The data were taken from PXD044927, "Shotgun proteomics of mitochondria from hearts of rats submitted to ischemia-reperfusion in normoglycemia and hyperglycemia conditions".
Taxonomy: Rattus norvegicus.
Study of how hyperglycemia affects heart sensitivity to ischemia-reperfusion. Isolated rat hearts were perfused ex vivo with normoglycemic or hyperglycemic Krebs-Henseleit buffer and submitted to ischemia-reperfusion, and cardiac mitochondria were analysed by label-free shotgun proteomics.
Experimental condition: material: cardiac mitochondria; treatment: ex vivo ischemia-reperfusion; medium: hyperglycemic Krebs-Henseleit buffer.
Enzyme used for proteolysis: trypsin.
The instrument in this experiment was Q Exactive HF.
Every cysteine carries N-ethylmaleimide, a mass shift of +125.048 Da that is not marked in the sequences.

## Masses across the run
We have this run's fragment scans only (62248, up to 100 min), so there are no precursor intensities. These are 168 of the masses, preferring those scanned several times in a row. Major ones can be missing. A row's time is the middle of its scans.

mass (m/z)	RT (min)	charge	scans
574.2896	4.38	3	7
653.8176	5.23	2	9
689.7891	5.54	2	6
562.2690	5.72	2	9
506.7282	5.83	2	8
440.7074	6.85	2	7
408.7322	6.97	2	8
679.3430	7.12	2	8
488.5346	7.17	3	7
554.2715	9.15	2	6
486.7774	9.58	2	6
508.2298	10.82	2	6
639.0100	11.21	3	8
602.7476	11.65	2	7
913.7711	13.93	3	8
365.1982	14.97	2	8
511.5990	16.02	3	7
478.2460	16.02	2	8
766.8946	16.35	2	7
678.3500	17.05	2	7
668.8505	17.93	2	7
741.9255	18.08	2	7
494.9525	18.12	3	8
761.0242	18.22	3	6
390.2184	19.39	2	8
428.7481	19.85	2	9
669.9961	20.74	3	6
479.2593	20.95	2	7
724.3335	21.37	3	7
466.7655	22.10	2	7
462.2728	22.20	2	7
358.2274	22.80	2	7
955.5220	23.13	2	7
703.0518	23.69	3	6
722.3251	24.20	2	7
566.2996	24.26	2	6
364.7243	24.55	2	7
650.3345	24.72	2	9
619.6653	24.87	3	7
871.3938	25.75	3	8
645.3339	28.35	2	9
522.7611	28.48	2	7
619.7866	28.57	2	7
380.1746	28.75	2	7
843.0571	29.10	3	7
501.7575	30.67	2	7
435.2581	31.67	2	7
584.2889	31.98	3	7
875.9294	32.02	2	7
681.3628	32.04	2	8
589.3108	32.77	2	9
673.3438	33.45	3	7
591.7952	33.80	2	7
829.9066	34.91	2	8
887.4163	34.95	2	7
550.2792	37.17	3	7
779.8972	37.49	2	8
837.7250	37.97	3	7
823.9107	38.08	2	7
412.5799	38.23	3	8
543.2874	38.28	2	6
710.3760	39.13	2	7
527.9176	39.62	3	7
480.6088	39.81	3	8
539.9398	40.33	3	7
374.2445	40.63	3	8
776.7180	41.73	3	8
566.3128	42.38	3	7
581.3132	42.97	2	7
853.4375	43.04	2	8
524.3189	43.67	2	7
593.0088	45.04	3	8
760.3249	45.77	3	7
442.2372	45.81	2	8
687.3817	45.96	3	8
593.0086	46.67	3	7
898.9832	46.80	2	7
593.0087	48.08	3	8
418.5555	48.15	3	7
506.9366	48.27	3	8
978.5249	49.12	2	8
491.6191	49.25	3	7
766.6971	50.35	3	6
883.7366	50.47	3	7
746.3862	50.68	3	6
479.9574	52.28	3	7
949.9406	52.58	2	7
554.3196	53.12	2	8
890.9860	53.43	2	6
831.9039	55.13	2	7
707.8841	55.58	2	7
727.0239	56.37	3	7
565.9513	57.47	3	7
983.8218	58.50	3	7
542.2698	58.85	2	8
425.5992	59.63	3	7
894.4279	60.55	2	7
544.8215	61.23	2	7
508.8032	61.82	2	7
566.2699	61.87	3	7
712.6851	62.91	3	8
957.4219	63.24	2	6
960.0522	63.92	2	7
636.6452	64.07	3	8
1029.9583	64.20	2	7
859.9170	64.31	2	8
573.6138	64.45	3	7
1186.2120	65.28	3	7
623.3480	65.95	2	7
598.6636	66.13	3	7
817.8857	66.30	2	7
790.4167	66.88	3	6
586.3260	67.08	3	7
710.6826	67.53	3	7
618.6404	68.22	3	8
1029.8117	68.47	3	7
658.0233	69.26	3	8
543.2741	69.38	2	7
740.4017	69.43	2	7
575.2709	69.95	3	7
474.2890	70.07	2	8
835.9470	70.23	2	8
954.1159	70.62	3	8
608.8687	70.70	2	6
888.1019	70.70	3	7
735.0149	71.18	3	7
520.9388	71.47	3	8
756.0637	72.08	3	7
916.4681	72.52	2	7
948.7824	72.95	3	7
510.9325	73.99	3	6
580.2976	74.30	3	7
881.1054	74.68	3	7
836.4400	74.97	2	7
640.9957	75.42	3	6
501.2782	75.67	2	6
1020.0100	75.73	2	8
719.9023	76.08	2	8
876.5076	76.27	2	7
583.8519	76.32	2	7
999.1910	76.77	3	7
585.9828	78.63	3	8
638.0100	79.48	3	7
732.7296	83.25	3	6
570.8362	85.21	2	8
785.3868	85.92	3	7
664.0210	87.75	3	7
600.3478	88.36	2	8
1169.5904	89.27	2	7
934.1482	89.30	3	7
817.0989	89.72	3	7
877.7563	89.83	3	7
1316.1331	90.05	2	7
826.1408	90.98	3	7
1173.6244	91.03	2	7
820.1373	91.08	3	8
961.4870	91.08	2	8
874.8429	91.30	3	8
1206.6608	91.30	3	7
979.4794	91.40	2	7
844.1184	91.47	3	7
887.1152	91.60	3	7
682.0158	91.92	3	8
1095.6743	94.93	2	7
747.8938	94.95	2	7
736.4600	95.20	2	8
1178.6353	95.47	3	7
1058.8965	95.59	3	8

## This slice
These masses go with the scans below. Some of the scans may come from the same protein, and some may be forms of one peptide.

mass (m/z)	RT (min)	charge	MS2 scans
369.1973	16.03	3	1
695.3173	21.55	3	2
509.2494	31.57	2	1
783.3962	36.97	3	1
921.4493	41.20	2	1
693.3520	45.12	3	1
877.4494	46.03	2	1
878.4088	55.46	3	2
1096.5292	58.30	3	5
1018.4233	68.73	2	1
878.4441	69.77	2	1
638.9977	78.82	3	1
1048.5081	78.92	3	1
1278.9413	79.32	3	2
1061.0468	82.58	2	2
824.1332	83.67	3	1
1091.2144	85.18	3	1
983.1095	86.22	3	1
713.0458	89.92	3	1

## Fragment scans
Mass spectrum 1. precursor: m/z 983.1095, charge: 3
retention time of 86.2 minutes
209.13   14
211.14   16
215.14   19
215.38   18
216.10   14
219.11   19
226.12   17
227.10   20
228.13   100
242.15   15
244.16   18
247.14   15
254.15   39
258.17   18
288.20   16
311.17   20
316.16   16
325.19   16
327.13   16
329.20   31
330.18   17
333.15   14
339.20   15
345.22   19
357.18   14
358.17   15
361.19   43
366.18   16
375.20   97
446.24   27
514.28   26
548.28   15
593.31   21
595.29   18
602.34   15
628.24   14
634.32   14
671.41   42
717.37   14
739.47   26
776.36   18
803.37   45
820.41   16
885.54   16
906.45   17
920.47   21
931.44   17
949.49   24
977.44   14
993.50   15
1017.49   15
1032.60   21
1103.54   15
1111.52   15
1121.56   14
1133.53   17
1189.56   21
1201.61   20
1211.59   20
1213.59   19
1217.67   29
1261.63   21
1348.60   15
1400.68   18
Assignment: no reliable match

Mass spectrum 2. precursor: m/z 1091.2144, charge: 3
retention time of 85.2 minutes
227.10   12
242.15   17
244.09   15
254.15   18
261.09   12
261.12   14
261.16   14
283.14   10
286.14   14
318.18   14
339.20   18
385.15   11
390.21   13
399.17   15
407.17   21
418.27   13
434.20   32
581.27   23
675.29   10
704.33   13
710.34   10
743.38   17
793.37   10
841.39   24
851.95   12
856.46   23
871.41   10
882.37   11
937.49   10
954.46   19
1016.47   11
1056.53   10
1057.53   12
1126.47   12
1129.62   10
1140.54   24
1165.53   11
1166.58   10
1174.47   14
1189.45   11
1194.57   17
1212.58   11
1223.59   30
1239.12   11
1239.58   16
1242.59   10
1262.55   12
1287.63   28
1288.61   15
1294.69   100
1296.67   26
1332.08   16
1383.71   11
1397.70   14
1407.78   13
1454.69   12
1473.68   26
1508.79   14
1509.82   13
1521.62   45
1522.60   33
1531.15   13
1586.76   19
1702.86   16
Assignment: GYWASLDASTQTTHELTIPNNLIGCIIGR at M+2 [very likely, 90%]
From: Poly(rC) binding protein 1 (Pcbp1, A0A8I6AH91)
Fragment assignments:
y(6) 743.38
y(7) 856.46
y(11) 1294.69
y(12) 1407.78
y(13) 1508.79
y(22)(2+) 1239.12
y(23)(2+) 1296.67
b(3) 407.17
y(23)-H2O(2+) 1287.63
b(26)-NH3(2+) 1454.69
internal IGC 399.17

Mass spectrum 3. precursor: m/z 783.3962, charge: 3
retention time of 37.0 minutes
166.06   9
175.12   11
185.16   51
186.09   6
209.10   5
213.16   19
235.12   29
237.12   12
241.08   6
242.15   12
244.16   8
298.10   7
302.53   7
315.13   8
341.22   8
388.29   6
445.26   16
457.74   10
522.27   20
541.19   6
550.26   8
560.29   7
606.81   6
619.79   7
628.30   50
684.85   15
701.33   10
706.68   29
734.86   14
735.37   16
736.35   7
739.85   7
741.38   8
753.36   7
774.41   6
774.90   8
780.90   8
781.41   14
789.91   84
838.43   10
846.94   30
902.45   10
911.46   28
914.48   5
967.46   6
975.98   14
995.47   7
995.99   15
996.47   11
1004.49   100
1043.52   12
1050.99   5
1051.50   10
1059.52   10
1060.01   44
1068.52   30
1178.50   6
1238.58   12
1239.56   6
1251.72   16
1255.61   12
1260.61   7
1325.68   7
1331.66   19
Assignment: VLQGEENPLLPDEKPEDRNR [near certain, 99%]
From: NAD(P)(+)--arginine ADP-ribosyltransferase (Art3, A0A8I6A9H4)
Fragment assignments:
y(1) 175.12
y(3) 445.26
y(4) 560.29
y(7) 914.48
y(7)(2+) 457.74
y(8) 1043.52
y(8)(2+) 522.27
y(10) 1255.61
y(10)(2+) 628.30
y(11)(2+) 684.85
y(12)(2+) 741.38
y(13)(2+) 789.91
y(14)(2+) 846.94
y(15)(2+) 911.46
y(16)(2+) 975.98
y(17)(2+) 1004.49
y(18)(2+) 1068.52
b(2) 213.16
b(3) 341.22
y(10)-NH3 1238.58
y(10)-NH3(2+) 619.79
y(13)-H2O(2+) 780.90
y(13)-NH3(2+) 781.41
y(14)-NH3(2+) 838.43
y(15)-H2O(2+) 902.45
y(16)-NH3(2+) 967.46
y(17)-H2O(2+) 995.47
y(17)-NH3(2+) 995.99
y(18)-H2O(2+) 1059.52
y(18)-NH3(2+) 1060.01
a(2) 185.16
internal QG 186.09
internal LQ 242.15
internal QGE 315.13

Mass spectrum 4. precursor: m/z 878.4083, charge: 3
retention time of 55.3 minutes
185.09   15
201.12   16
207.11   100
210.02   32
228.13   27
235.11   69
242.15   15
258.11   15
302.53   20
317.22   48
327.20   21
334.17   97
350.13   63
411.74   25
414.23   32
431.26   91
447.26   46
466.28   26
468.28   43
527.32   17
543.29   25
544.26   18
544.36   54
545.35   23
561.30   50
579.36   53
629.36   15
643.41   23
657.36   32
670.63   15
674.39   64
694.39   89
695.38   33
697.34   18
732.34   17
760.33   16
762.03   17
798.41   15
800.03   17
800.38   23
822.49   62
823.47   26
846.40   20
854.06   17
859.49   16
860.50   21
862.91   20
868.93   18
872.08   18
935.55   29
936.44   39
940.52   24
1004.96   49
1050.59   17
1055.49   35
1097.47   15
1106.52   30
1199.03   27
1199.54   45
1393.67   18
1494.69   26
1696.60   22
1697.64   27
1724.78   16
Assignment: AYDATTHFETTCDDIKDIYKR at M+2 [near certain, 99%]
From: Rab GDP dissociation inhibitor beta (Gdi2, P50399)
Fragment assignments:
y(3) 466.28
y(4) 579.36
y(5) 694.39
y(6) 822.49
y(6)(2+) 411.74
y(7) 935.55
y(7)(2+) 468.28
y(8) 1050.59
y(10) 1393.67
y(10)(2+) 697.34
y(13) 1724.78
y(13)(2+) 862.91
y(14)(2+) 936.44
y(15)(2+) 1004.96
y(16)(2+) 1055.49
y(20)(3+) 854.06
b(2) 235.11
b(3) 350.13
b(7) 760.33
a(2) 207.11
prec-NH3(3+) 872.08

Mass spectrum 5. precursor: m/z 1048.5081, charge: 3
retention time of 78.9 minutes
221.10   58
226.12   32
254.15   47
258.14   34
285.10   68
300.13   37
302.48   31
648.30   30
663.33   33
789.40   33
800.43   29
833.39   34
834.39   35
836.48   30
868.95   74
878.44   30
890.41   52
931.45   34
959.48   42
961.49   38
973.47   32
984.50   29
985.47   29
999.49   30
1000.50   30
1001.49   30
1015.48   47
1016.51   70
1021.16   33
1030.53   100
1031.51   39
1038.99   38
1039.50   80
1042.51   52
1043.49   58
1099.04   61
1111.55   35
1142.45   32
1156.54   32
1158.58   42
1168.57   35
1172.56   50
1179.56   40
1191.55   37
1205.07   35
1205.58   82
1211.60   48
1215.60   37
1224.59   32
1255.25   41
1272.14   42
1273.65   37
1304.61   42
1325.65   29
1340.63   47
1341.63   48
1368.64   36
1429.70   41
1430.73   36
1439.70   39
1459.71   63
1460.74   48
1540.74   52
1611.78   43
Assignment: M(ox)HGEELANDELLQ(deam)SVWDKAGIQWEAQK at M+1 [toss-up, 60%]; M(ox)HGEELANDELLQSVWDKAGIQWEAQK at M+2 [long shot, 20%]; M(ox)HGEELAN(deam)DELLQSVWDKAGIQWEAQK at M+1 [long shot, 10%]
Deamidation and a 13C precursor both add about 1 Da.
From: NAD(P)(+)--arginine ADP-ribosyltransferase (Art3, A0A8I6A9H4)
Fragment assignments under the best match:
y(6) 789.40
y(8) 959.48
y(9) 1030.53
y(11) 1273.65
y(12) 1459.71
y(21)(2+) 1215.60
y(22)(2+) 1272.14
y(25)(2+) 1429.70
b(2) 285.10
b(10) 1142.45
y(2)-NH3 258.14
b(2)-CH4SO 221.10
b(12)-CH4SO 1304.61
b(21)-H2O(2+) 1168.57

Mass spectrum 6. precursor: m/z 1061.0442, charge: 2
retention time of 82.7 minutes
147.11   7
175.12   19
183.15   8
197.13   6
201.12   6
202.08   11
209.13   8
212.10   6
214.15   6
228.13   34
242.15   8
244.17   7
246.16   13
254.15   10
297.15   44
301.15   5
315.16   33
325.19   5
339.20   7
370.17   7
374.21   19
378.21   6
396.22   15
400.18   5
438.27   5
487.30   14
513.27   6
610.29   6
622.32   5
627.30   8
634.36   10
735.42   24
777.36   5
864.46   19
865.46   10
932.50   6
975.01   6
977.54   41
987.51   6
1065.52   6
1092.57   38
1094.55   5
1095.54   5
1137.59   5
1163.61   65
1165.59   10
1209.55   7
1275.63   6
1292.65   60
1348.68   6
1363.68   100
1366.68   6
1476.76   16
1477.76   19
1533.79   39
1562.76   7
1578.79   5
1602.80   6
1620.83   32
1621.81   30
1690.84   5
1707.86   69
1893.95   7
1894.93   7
Assignment: INSVSSGLAEADLETFLQAR [near certain, 99%]
From: Citramalyl-CoA lyase, mitochondrial (Clybl, Q5I0K3)
Fragment assignments:
y(1) 175.12
y(2) 246.16
y(3) 374.21
y(4) 487.30
y(5) 634.36
y(6) 735.42
y(7) 864.46
y(8) 977.54
y(9) 1092.57
y(10) 1163.61
y(11) 1292.65
y(12) 1363.68
y(13) 1476.76
y(14) 1533.79
y(15) 1620.83
y(16) 1707.86
y(18) 1893.95
b(2) 228.13
b(3) 315.16
y(11)-NH3 1275.63
y(15)-H2O 1602.80
y(16)-NH3 1690.84
b(3)-H2O 297.15
b(4)-H2O 396.22
internal NS 202.08
internal LQ-CO 214.15
internal LQ 242.15
internal NSV 301.15
y(13) isotope 1477.76

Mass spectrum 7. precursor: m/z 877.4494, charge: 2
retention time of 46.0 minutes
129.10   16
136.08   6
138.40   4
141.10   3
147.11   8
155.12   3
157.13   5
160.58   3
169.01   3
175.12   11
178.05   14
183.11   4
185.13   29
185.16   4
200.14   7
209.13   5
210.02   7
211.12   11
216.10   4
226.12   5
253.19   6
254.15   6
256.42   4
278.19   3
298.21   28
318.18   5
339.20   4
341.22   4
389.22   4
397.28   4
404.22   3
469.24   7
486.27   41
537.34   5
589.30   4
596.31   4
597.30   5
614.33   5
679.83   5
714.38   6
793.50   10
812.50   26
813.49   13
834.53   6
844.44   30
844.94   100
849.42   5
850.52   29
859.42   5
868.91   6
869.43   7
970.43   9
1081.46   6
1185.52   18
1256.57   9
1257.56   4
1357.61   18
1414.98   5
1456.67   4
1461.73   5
Assignment: ALLVTASQCQQPAGNK [near certain, 99%]
From: Adenylyl cyclase-associated protein 1 (Cap1, Q08163)
Fragment assignments:
y(1) 147.11
y(3) 318.18
y(4) 389.22
y(5) 486.27
y(6) 614.33
y(8) 970.43
y(10) 1185.52
y(11) 1256.57
y(12) 1357.61
y(13) 1456.67
b(2) 185.13
b(3) 298.21
b(4) 397.28
y(1)-H2O 129.10
y(5)-NH3 469.24
y(6)-NH3 597.30
y(9)-NH3 1081.46
a(2) 157.13
internal PAG 226.12

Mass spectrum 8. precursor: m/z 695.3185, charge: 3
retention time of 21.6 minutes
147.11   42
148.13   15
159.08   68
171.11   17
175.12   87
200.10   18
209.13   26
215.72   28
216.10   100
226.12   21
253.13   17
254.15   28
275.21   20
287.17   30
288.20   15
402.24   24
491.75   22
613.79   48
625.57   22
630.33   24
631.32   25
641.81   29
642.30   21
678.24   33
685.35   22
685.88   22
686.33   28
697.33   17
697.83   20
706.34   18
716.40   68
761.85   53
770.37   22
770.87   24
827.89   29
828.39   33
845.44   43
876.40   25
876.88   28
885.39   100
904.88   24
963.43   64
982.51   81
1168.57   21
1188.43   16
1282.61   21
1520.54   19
Assignment: SAGVDDQENWHEGKENIR [near certain, 99%]
From: Cytosol aminopeptidase (Lap3, Q68FS4)
Fragment assignments:
y(1) 175.12
y(2) 288.20
y(3) 402.24
y(6) 716.40
y(7) 845.44
y(8) 982.51
y(8)(2+) 491.75
y(9) 1168.57
y(10) 1282.61
y(10)(2+) 641.81
y(11)(2+) 706.34
y(12)(2+) 770.37
y(13)(2+) 827.89
y(14)(2+) 885.39
y(16)(2+) 963.43
b(2) 159.08
b(3) 216.10
y(11)-H2O(2+) 697.33
y(11)-NH3(2+) 697.83
y(12)-NH3(2+) 761.85
y(14)-H2O(2+) 876.40
y(14)-NH3(2+) 876.88
y(12)(2+) isotope 770.87
y(13)(2+) isotope 828.39

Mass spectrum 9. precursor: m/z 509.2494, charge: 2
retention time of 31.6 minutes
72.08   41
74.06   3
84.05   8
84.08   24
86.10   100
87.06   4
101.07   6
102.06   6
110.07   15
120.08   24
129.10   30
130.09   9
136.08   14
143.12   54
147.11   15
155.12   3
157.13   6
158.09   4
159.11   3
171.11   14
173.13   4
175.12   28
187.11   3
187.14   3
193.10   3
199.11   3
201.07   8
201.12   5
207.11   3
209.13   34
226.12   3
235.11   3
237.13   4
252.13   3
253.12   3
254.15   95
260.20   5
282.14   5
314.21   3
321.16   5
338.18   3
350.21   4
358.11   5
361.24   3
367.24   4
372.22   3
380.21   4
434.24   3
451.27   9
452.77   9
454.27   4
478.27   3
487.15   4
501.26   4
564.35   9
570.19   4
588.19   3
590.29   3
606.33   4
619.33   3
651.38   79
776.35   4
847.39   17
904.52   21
Assignment: AVCEETLK [near certain, 99%]
From: Citramalyl-CoA lyase, mitochondrial (Clybl, Q5I0K3)
Fragment assignments:
y(1) 147.11
y(2) 260.20
y(3) 361.24
y(5) 619.33
y(6) 847.39
b(2) 171.11
y(1)-H2O 129.10
y(1)-NH3 130.09
y(4)-NH3(2+) 237.13
a(2) 143.12
internal CEE 487.15
internal CEET 588.19
immonium V 72.08
immonium T 74.06
immonium E-H2O 84.05
immonium K-NH3 84.08
immonium L/I 86.10
immonium E 102.06

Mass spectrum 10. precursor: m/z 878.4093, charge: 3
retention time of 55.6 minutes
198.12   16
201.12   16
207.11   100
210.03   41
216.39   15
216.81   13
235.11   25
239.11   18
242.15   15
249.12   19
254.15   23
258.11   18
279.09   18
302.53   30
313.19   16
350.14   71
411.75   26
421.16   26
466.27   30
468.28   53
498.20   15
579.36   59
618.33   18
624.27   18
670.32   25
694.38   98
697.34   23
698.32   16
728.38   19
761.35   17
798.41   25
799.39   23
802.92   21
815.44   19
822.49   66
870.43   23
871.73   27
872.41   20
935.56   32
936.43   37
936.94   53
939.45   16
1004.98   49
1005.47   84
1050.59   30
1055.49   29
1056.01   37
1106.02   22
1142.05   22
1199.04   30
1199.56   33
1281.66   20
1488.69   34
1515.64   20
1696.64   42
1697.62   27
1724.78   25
Assignment: AYDATTHFETTCDDIKDIYKR at M+2 [near certain, 99%]
From: Rab GDP dissociation inhibitor beta (Gdi2, P50399)
Fragment assignments:
y(3) 466.27
y(4) 579.36
y(5) 694.38
y(6) 822.49
y(6)(2+) 411.75
y(7) 935.56
y(7)(2+) 468.28
y(8) 1050.59
y(10)(2+) 697.34
y(13) 1724.78
y(14)(2+) 936.43
y(15)(2+) 1004.98
y(16)(2+) 1055.49
y(17)(2+) 1106.02
y(19)(2+) 1199.04
b(2) 235.11
b(3) 350.14
b(4) 421.16
b(14) 1696.64
a(2) 207.11
prec-H2O(3+) 871.73
internal TH 239.11
internal YD 279.09

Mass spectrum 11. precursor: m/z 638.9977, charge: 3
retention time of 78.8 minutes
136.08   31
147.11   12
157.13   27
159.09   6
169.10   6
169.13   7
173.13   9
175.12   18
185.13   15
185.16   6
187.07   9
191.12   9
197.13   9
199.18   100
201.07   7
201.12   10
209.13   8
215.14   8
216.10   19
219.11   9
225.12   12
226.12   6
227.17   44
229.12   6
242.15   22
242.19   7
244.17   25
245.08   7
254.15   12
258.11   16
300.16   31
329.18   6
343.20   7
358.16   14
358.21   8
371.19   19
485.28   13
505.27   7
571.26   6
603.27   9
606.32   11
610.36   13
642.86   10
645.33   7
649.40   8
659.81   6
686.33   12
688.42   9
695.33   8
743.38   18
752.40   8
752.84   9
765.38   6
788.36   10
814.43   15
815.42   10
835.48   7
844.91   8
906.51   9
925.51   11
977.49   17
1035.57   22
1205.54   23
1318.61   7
Assignment: LILADALCYAHTFNPK [near certain, 99%]
From: Cytosol aminopeptidase (Lap3, Q68FS4)
Fragment assignments:
y(1) 147.11
y(2) 244.17
y(3) 358.21
y(4) 505.27
y(5) 606.32
y(6) 743.38
y(7) 814.43
y(8) 977.49
y(9) 1205.54
y(9)(2+) 603.27
y(10) 1318.61
y(10)(2+) 659.81
y(11)(2+) 695.33
y(12)(2+) 752.84
y(13)(2+) 788.36
y(14)(2+) 844.91
b(2) 227.17
y(11)-H2O(2+) 686.33
a(2) 199.18
internal LA-CO 157.13
internal LA 185.13
internal AD 187.07
internal ADA 258.11
internal LAD 300.16
internal LADA 371.19
immonium Y 136.08

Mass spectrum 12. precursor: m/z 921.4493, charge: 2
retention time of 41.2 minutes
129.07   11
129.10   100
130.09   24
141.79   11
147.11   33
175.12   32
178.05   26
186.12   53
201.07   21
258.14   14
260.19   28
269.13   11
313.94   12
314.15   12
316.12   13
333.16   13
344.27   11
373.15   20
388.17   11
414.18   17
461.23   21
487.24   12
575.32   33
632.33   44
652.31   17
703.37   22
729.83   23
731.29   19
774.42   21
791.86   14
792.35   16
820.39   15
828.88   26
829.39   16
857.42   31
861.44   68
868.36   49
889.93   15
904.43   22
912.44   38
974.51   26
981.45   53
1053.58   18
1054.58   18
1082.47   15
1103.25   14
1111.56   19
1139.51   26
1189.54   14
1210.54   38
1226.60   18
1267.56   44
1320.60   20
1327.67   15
Assignment: no confident match

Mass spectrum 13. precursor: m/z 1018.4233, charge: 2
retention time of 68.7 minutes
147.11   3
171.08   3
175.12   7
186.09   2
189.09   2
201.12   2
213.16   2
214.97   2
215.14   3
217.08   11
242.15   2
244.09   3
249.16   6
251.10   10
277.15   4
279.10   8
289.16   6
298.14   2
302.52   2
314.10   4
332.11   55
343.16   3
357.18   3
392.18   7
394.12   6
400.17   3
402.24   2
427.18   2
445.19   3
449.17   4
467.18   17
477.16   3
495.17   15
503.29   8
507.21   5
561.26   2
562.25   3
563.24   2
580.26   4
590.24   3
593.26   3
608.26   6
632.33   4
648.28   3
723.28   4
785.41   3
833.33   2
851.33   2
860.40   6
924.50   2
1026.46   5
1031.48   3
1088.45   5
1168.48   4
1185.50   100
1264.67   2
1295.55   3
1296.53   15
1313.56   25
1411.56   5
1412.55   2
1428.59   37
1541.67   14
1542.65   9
Assignment: TDDYLDQPCCETINR [near certain, 99%]
From: Rab GDP dissociation inhibitor beta (Gdi2, P50399)
Fragment assignments:
y(1) 175.12
y(2) 289.16
y(3) 402.24
y(4) 503.29
y(5) 632.33
y(6) 860.40
y(7) 1088.45
y(8) 1185.50
y(8)(2+) 593.26
y(9) 1313.56
y(10) 1428.59
y(11) 1541.67
b(2) 217.08
b(3) 332.11
b(4) 495.17
b(5) 608.26
b(6) 723.28
b(7) 851.33
y(8)-NH3 1168.48
y(9)-H2O 1295.55
y(9)-NH3 1296.53
y(9)-H2O(2+) 648.28
y(10)-NH3 1411.56
b(3)-H2O 314.10
b(4)-H2O 477.16
b(5)-H2O 590.24
b(7)-H2O 833.33
a(2) 189.09
a(4) 467.18
a(5) 580.26
internal TI 215.14
internal DQ 244.09
internal YL-CO 249.16
internal DY-CO 251.10
internal YL 277.15
internal DY 279.10
internal LDQ 357.18
internal DYL 392.18
internal DDY 394.12
internal DDYL 507.21

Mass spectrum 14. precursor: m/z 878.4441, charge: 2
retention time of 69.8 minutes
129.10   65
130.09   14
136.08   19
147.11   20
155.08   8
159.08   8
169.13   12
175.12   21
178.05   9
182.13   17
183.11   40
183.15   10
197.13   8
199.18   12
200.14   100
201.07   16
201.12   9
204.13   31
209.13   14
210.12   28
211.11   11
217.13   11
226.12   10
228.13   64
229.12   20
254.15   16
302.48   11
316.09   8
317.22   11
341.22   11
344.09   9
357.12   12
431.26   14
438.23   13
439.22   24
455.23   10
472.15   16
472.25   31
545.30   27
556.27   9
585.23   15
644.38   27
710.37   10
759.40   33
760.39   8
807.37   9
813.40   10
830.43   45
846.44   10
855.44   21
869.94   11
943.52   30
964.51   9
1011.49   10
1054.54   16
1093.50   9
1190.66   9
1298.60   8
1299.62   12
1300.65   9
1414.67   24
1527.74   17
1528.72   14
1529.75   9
Assignment: QVIDCQLADVNNLGK at M+1 [near certain, 99%]
From: Cytosol aminopeptidase (Lap3, Q68FS4)
Fragment assignments:
y(1) 147.11
y(2) 204.13
y(3) 317.22
y(4) 431.26
y(5) 545.30
y(6) 644.38
y(7) 759.40
y(8) 830.43
y(9) 943.52
y(11) 1299.62
y(12) 1414.67
y(13) 1527.74
b(2) 228.13
b(3) 341.22
y(1)-H2O 129.10
y(1)-NH3 130.09
y(8)-NH3 813.40
y(10)-NH3 1054.54
b(2)-H2O 210.12
b(2)-NH3 211.11
b(4)-H2O 438.23
b(4)-NH3 439.22
b(9)-H2O 1093.50
a(2) 200.14
internal ID-CO 201.12
internal ID 229.12
internal DC-CO 316.09
internal DC 344.09
internal CQ 357.12
internal DCQ 472.15
internal IDCQ 585.23

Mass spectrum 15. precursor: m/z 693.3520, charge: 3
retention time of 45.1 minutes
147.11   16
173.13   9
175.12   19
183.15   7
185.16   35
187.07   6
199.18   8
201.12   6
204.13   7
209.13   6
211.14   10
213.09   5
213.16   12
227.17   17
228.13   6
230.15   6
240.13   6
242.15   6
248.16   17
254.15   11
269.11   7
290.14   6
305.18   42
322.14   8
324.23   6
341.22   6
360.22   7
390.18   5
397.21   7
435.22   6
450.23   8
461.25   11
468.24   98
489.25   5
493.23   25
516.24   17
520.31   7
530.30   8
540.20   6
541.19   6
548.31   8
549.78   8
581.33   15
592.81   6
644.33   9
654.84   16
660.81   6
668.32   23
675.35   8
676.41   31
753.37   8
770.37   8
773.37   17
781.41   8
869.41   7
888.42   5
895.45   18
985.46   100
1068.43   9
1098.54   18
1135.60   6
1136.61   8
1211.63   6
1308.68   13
Against scan 3, the neutral mass is about 270.13 Da lighter. The peaks in common include scan 3's b(2), b(3) and y(1). Shifted by that mass, divided by the ion's charge: scan 3's y(7) to 644.33 (y(5) here), y(10)(2+) to 493.23 (y(8)(2+) here), y(11)(2+) to 549.78 (y(9)(2+) here), y(13)(2+) to 654.84 (y(11)(2+) here), y(17)(2+) to 869.41 (y(15)(2+) here).
Assignment: VLQGEENPLLPDEKPEDR [near certain, 99%]
From: NAD(P)(+)--arginine ADP-ribosyltransferase (Art3, A0A8I6A9H4)
Fragment assignments:
y(1) 175.12
y(2) 290.14
y(4) 516.24
y(5) 644.33
y(6) 773.37
y(7) 888.42
y(8) 985.46
y(8)(2+) 493.23
y(9) 1098.54
y(9)(2+) 549.78
y(10) 1211.63
y(11) 1308.68
y(11)(2+) 654.84
y(15)(2+) 869.41
b(2) 213.16
b(3) 341.22
b(7) 770.37
a(2) 185.16
internal PLL 324.23

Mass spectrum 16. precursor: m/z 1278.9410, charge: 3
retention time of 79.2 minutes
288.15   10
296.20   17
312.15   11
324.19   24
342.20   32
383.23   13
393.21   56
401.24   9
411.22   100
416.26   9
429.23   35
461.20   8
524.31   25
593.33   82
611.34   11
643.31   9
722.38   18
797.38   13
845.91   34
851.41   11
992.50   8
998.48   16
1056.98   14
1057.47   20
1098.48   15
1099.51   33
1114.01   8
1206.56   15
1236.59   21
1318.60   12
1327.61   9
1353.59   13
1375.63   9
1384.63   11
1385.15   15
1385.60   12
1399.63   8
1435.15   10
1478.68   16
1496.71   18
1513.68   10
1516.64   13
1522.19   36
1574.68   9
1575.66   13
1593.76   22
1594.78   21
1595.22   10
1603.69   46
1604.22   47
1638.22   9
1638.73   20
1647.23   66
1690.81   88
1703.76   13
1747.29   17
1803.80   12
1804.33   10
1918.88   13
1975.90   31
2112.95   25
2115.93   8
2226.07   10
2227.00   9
Assignment: EVLSISYSSTNLEWLHGCPPPYHTFEEPSYVK [near certain, 99%]
From: Cytochrome c oxidase subunit 1 (Mt-co1, P05503)
Fragment assignments:
y(5) 593.33
y(6) 722.38
y(7) 851.41
y(8) 998.48
y(9) 1099.51
y(10) 1236.59
y(11) 1399.63
y(12) 1496.71
y(13) 1593.76
y(13)(2+) 797.38
y(14) 1690.81
y(14)(2+) 845.91
y(15) 1918.88
y(16) 1975.90
y(17) 2112.95
y(17)(2+) 1056.98
y(18) 2226.07
y(19)(2+) 1206.56
y(21)(2+) 1327.61
y(22)(2+) 1384.63
y(23)(2+) 1435.15
y(24)(2+) 1478.68
y(25)(2+) 1522.19
y(27)(2+) 1647.23
y(28)(2+) 1703.76
y(29)(2+) 1747.29
b(3) 342.20
b(4) 429.23
y(21)-H2O(2+) 1318.60
y(22)-H2O(2+) 1375.63
y(25)-NH3(2+) 1513.68
y(26)-NH3(2+) 1595.22
y(27)-H2O(2+) 1638.22
y(27)-NH3(2+) 1638.73
b(3)-H2O 324.19
b(4)-H2O 411.22
b(5)-H2O 524.31
b(6)-H2O 611.34
a(4) 401.24
internal SIS 288.15
y(17)(2+) isotope 1057.47

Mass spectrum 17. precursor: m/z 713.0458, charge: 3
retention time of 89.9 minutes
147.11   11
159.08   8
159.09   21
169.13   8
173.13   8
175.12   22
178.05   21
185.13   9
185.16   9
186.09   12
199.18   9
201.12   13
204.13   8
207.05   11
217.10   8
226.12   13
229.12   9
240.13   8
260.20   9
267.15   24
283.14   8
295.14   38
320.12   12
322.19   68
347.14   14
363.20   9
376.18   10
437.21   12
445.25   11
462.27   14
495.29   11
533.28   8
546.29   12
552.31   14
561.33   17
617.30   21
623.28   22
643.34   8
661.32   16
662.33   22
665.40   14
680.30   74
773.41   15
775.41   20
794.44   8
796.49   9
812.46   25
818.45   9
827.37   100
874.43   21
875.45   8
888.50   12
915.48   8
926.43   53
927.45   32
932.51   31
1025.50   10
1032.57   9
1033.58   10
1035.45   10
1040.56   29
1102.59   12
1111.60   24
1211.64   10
Assignment: IGPQVGLFLDAVVFGGEDFR at M+1 [near certain, 99%]
From: Citramalyl-CoA lyase, mitochondrial (Clybl, Q5I0K3)
Fragment assignments:
y(1) 175.12
y(2) 322.19
y(3) 437.21
y(5) 623.28
y(6) 680.30
y(7) 827.37
y(8) 926.43
y(9) 1025.50
b(5) 495.29
b(6) 552.31
b(7) 665.40
b(8) 812.46
b(10) 1040.56
b(11) 1111.60
b(8)-H2O 794.44
internal LD-CO 201.12
internal PQ 226.12
internal LD 229.12
internal GPQ 283.14
internal FLD 376.18

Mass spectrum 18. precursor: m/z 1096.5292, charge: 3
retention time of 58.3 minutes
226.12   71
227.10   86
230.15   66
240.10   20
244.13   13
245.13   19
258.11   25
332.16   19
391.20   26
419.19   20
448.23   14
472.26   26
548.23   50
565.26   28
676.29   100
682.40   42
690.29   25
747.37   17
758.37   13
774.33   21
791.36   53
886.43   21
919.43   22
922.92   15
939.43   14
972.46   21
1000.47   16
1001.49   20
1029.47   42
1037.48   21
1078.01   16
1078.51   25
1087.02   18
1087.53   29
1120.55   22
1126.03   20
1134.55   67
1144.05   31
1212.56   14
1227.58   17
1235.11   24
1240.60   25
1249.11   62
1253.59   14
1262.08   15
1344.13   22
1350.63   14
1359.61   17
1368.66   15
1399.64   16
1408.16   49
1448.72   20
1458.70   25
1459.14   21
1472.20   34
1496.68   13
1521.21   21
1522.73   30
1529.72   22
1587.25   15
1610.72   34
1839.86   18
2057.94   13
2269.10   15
Assignment: TKPFSWGDGNHTLFHNPHVNPLPTGYEQP [very likely, 90%]
From: Cytochrome c oxidase subunit 6A2, mitochondrial (Cox6a2, P10817)
Fragment assignments:
y(2) 244.13
y(7) 791.36
y(9) 1001.49
y(13) 1448.72
y(27)(2+) 1529.72
b(2) 230.15
b(6) 747.37
b(8) 919.43
b(16) 1839.86
b(18)(2+) 1037.48
b(19)(2+) 1087.02
b(20)(2+) 1144.05
b(22)(2+) 1249.11
b(27)(2+) 1522.73
y(2)-H2O 226.12
y(2)-NH3 227.10
y(6)-H2O 676.29
y(7)-NH3 774.33
y(8)-H2O 886.43
y(23)-H2O(2+) 1262.08
y(26)-H2O(2+) 1472.20
y(27)-NH3(2+) 1521.21
b(19)-H2O(2+) 1078.01
b(19)-NH3(2+) 1078.51
b(20)-H2O 2269.10
b(22)-NH3(2+) 1240.60
internal EQ-H2O 240.10
internal PF 245.13
internal EQ 258.11
internal PFS 332.16
internal PTGY 419.19
internal NPHV 448.23
internal PTGYE 548.23
internal PFSWGD 690.29
b(19)(2+) isotope 1087.53

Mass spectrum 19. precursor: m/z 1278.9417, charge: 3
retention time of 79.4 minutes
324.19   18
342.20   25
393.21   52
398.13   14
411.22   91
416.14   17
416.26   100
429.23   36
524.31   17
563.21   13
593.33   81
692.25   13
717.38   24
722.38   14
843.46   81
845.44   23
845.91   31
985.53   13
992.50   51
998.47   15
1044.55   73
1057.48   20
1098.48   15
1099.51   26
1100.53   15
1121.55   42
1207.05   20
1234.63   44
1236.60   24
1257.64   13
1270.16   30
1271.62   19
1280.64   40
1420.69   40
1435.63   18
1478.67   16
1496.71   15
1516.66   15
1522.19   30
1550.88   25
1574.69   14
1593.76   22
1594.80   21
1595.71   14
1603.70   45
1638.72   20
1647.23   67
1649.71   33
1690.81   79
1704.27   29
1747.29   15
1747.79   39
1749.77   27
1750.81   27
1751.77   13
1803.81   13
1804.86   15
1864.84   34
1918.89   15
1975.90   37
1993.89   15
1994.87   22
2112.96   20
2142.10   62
Same precursor as scan 16 and at about the same time. The peaks in common include scan 16's y(14)(2+), y(15), y(16), y(17), y(24)(2+), y(25)(2+), y(27)(2+) and y(29)(2+).
Assignment: EVLSISYSSTNLEWLHGCPPPYHTFEEPSYVK [near certain, 99%]
From: Cytochrome c oxidase subunit 1 (Mt-co1, P05503)
Fragment assignments:
y(5) 593.33
y(6) 722.38
y(8) 998.47
y(9) 1099.51
y(10) 1236.60
y(12) 1496.71
y(13) 1593.76
y(14) 1690.81
y(14)(2+) 845.91
y(15) 1918.89
y(16) 1975.90
y(17) 2112.96
y(24)(2+) 1478.67
y(25)(2+) 1522.19
y(27)(2+) 1647.23
y(29)(2+) 1747.29
b(3) 342.20
b(4) 429.23
b(19)(2+) 1121.55
y(27)-NH3(2+) 1638.72
b(3)-H2O 324.19
b(4)-H2O 411.22
b(5)-H2O 524.31
y(29)(2+) isotope 1747.79

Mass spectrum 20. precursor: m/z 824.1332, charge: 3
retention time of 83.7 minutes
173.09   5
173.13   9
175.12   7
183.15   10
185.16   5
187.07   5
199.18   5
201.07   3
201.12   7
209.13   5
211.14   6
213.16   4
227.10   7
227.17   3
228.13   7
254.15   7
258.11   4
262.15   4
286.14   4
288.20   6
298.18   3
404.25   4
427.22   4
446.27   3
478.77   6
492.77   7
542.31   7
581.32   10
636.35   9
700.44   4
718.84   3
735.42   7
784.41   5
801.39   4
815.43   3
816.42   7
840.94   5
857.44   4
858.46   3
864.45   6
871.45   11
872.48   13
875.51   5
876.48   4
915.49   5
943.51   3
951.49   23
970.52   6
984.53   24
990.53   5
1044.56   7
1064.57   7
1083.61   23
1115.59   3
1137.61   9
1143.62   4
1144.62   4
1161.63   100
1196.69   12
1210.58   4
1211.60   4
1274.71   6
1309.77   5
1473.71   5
Assignment: LLNKESEGIVLIPLSEVFQVSR [near certain, 99%]
From: NAD(P)(+)--arginine ADP-ribosyltransferase (Art3, A0A8I6A9H4)
Fragment assignments:
y(1) 175.12
y(2) 262.15
y(5) 636.35
y(6) 735.42
y(7) 864.45
y(8) 951.49
y(9) 1064.57
y(10) 1161.63
y(10)(2+) 581.32
y(11) 1274.71
b(2) 227.17
b(8) 871.45
b(9) 984.53
b(9)(2+) 492.77
b(10) 1083.61
b(10)(2+) 542.31
b(11) 1196.69
b(12) 1309.77
y(10)-H2O 1143.62
a(2) 199.18
internal LS-CO 173.13
internal IP-CO 183.15
internal IV-CO 185.16
internal EG 187.07
internal LS 201.12
internal IP 211.14
internal IV 213.16
internal LN 228.13
internal PLS 298.18
internal PLSE 427.22
y(10)-H2O isotope 1144.62

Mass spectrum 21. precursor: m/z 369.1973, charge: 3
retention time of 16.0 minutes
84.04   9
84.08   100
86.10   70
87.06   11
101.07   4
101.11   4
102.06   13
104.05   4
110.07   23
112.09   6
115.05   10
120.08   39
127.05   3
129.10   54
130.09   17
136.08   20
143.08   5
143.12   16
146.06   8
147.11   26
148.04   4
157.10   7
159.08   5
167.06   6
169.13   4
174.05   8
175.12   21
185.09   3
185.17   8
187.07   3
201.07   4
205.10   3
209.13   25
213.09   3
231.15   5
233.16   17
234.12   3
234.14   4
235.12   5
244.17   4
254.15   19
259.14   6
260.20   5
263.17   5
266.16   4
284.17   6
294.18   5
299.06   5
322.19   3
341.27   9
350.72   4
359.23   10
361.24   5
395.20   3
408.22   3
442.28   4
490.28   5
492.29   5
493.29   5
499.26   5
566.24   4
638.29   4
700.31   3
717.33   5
Assignment: unassigned

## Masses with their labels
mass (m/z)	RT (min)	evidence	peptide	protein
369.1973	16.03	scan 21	no label	-
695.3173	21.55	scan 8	SAGVDDQENWHEGKENIR	Lap3
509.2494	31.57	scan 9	AVCEETLK	Clybl
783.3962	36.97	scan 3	VLQGEENPLLPDEKPEDRNR	Art3
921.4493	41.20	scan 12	no label	-
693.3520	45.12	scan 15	VLQGEENPLLPDEKPEDR	Art3
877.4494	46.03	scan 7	ALLVTASQCQQPAGNK	Cap1
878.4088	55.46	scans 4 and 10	AYDATTHFETTCDDIKDIYKR at M+2	Gdi2
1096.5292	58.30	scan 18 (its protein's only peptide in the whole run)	TKPFSWGDGNHTLFHNPHVNPLPTGYEQP	Cox6a2 (rests on one peptide)
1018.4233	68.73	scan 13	TDDYLDQPCCETINR	Gdi2
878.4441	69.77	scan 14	QVIDCQLADVNNLGK at M+1	Lap3
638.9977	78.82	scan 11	LILADALCYAHTFNPK	Lap3
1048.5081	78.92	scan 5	M(ox)HGEELANDELLQ(deam)SVWDKAGIQWEAQK at M+1 (uncertain)	Art3
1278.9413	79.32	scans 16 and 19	EVLSISYSSTNLEWLHGCPPPYHTFEEPSYVK	Mt-co1
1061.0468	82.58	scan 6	INSVSSGLAEADLETFLQAR	Clybl
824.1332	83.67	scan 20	LLNKESEGIVLIPLSEVFQVSR	Art3
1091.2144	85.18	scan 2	GYWASLDASTQTTHELTIPNNLIGCIIGR at M+2	Pcbp1
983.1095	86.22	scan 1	no label	-
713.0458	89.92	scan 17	IGPQVGLFLDAVVFGGEDFR at M+1	Clybl

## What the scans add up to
- Scans 3, 5, 15 and 20: 4 peptides of NAD(P)(+)--arginine ADP-ribosyltransferase (Art3, A0A8I6A9H4). These scans cover residues 114-140, 272-293 and 365-384 of its 433 residues.
- Scans 4, 10 and 13: 2 peptides of Rab GDP dissociation inhibitor beta (Gdi2, P50399). These scans cover residues 194-208 and 403-423 of its 445 residues.
- Scans 6, 9 and 17: 3 peptides of Citramalyl-CoA lyase, mitochondrial (Clybl, Q5I0K3). These scans cover residues 106-125 and 179-206 of its 338 residues.
- Scans 8, 11 and 14: 3 peptides of Cytosol aminopeptidase (Lap3, Q68FS4). These scans cover residues 105-122, 369-384 and 441-455 of its 519 residues.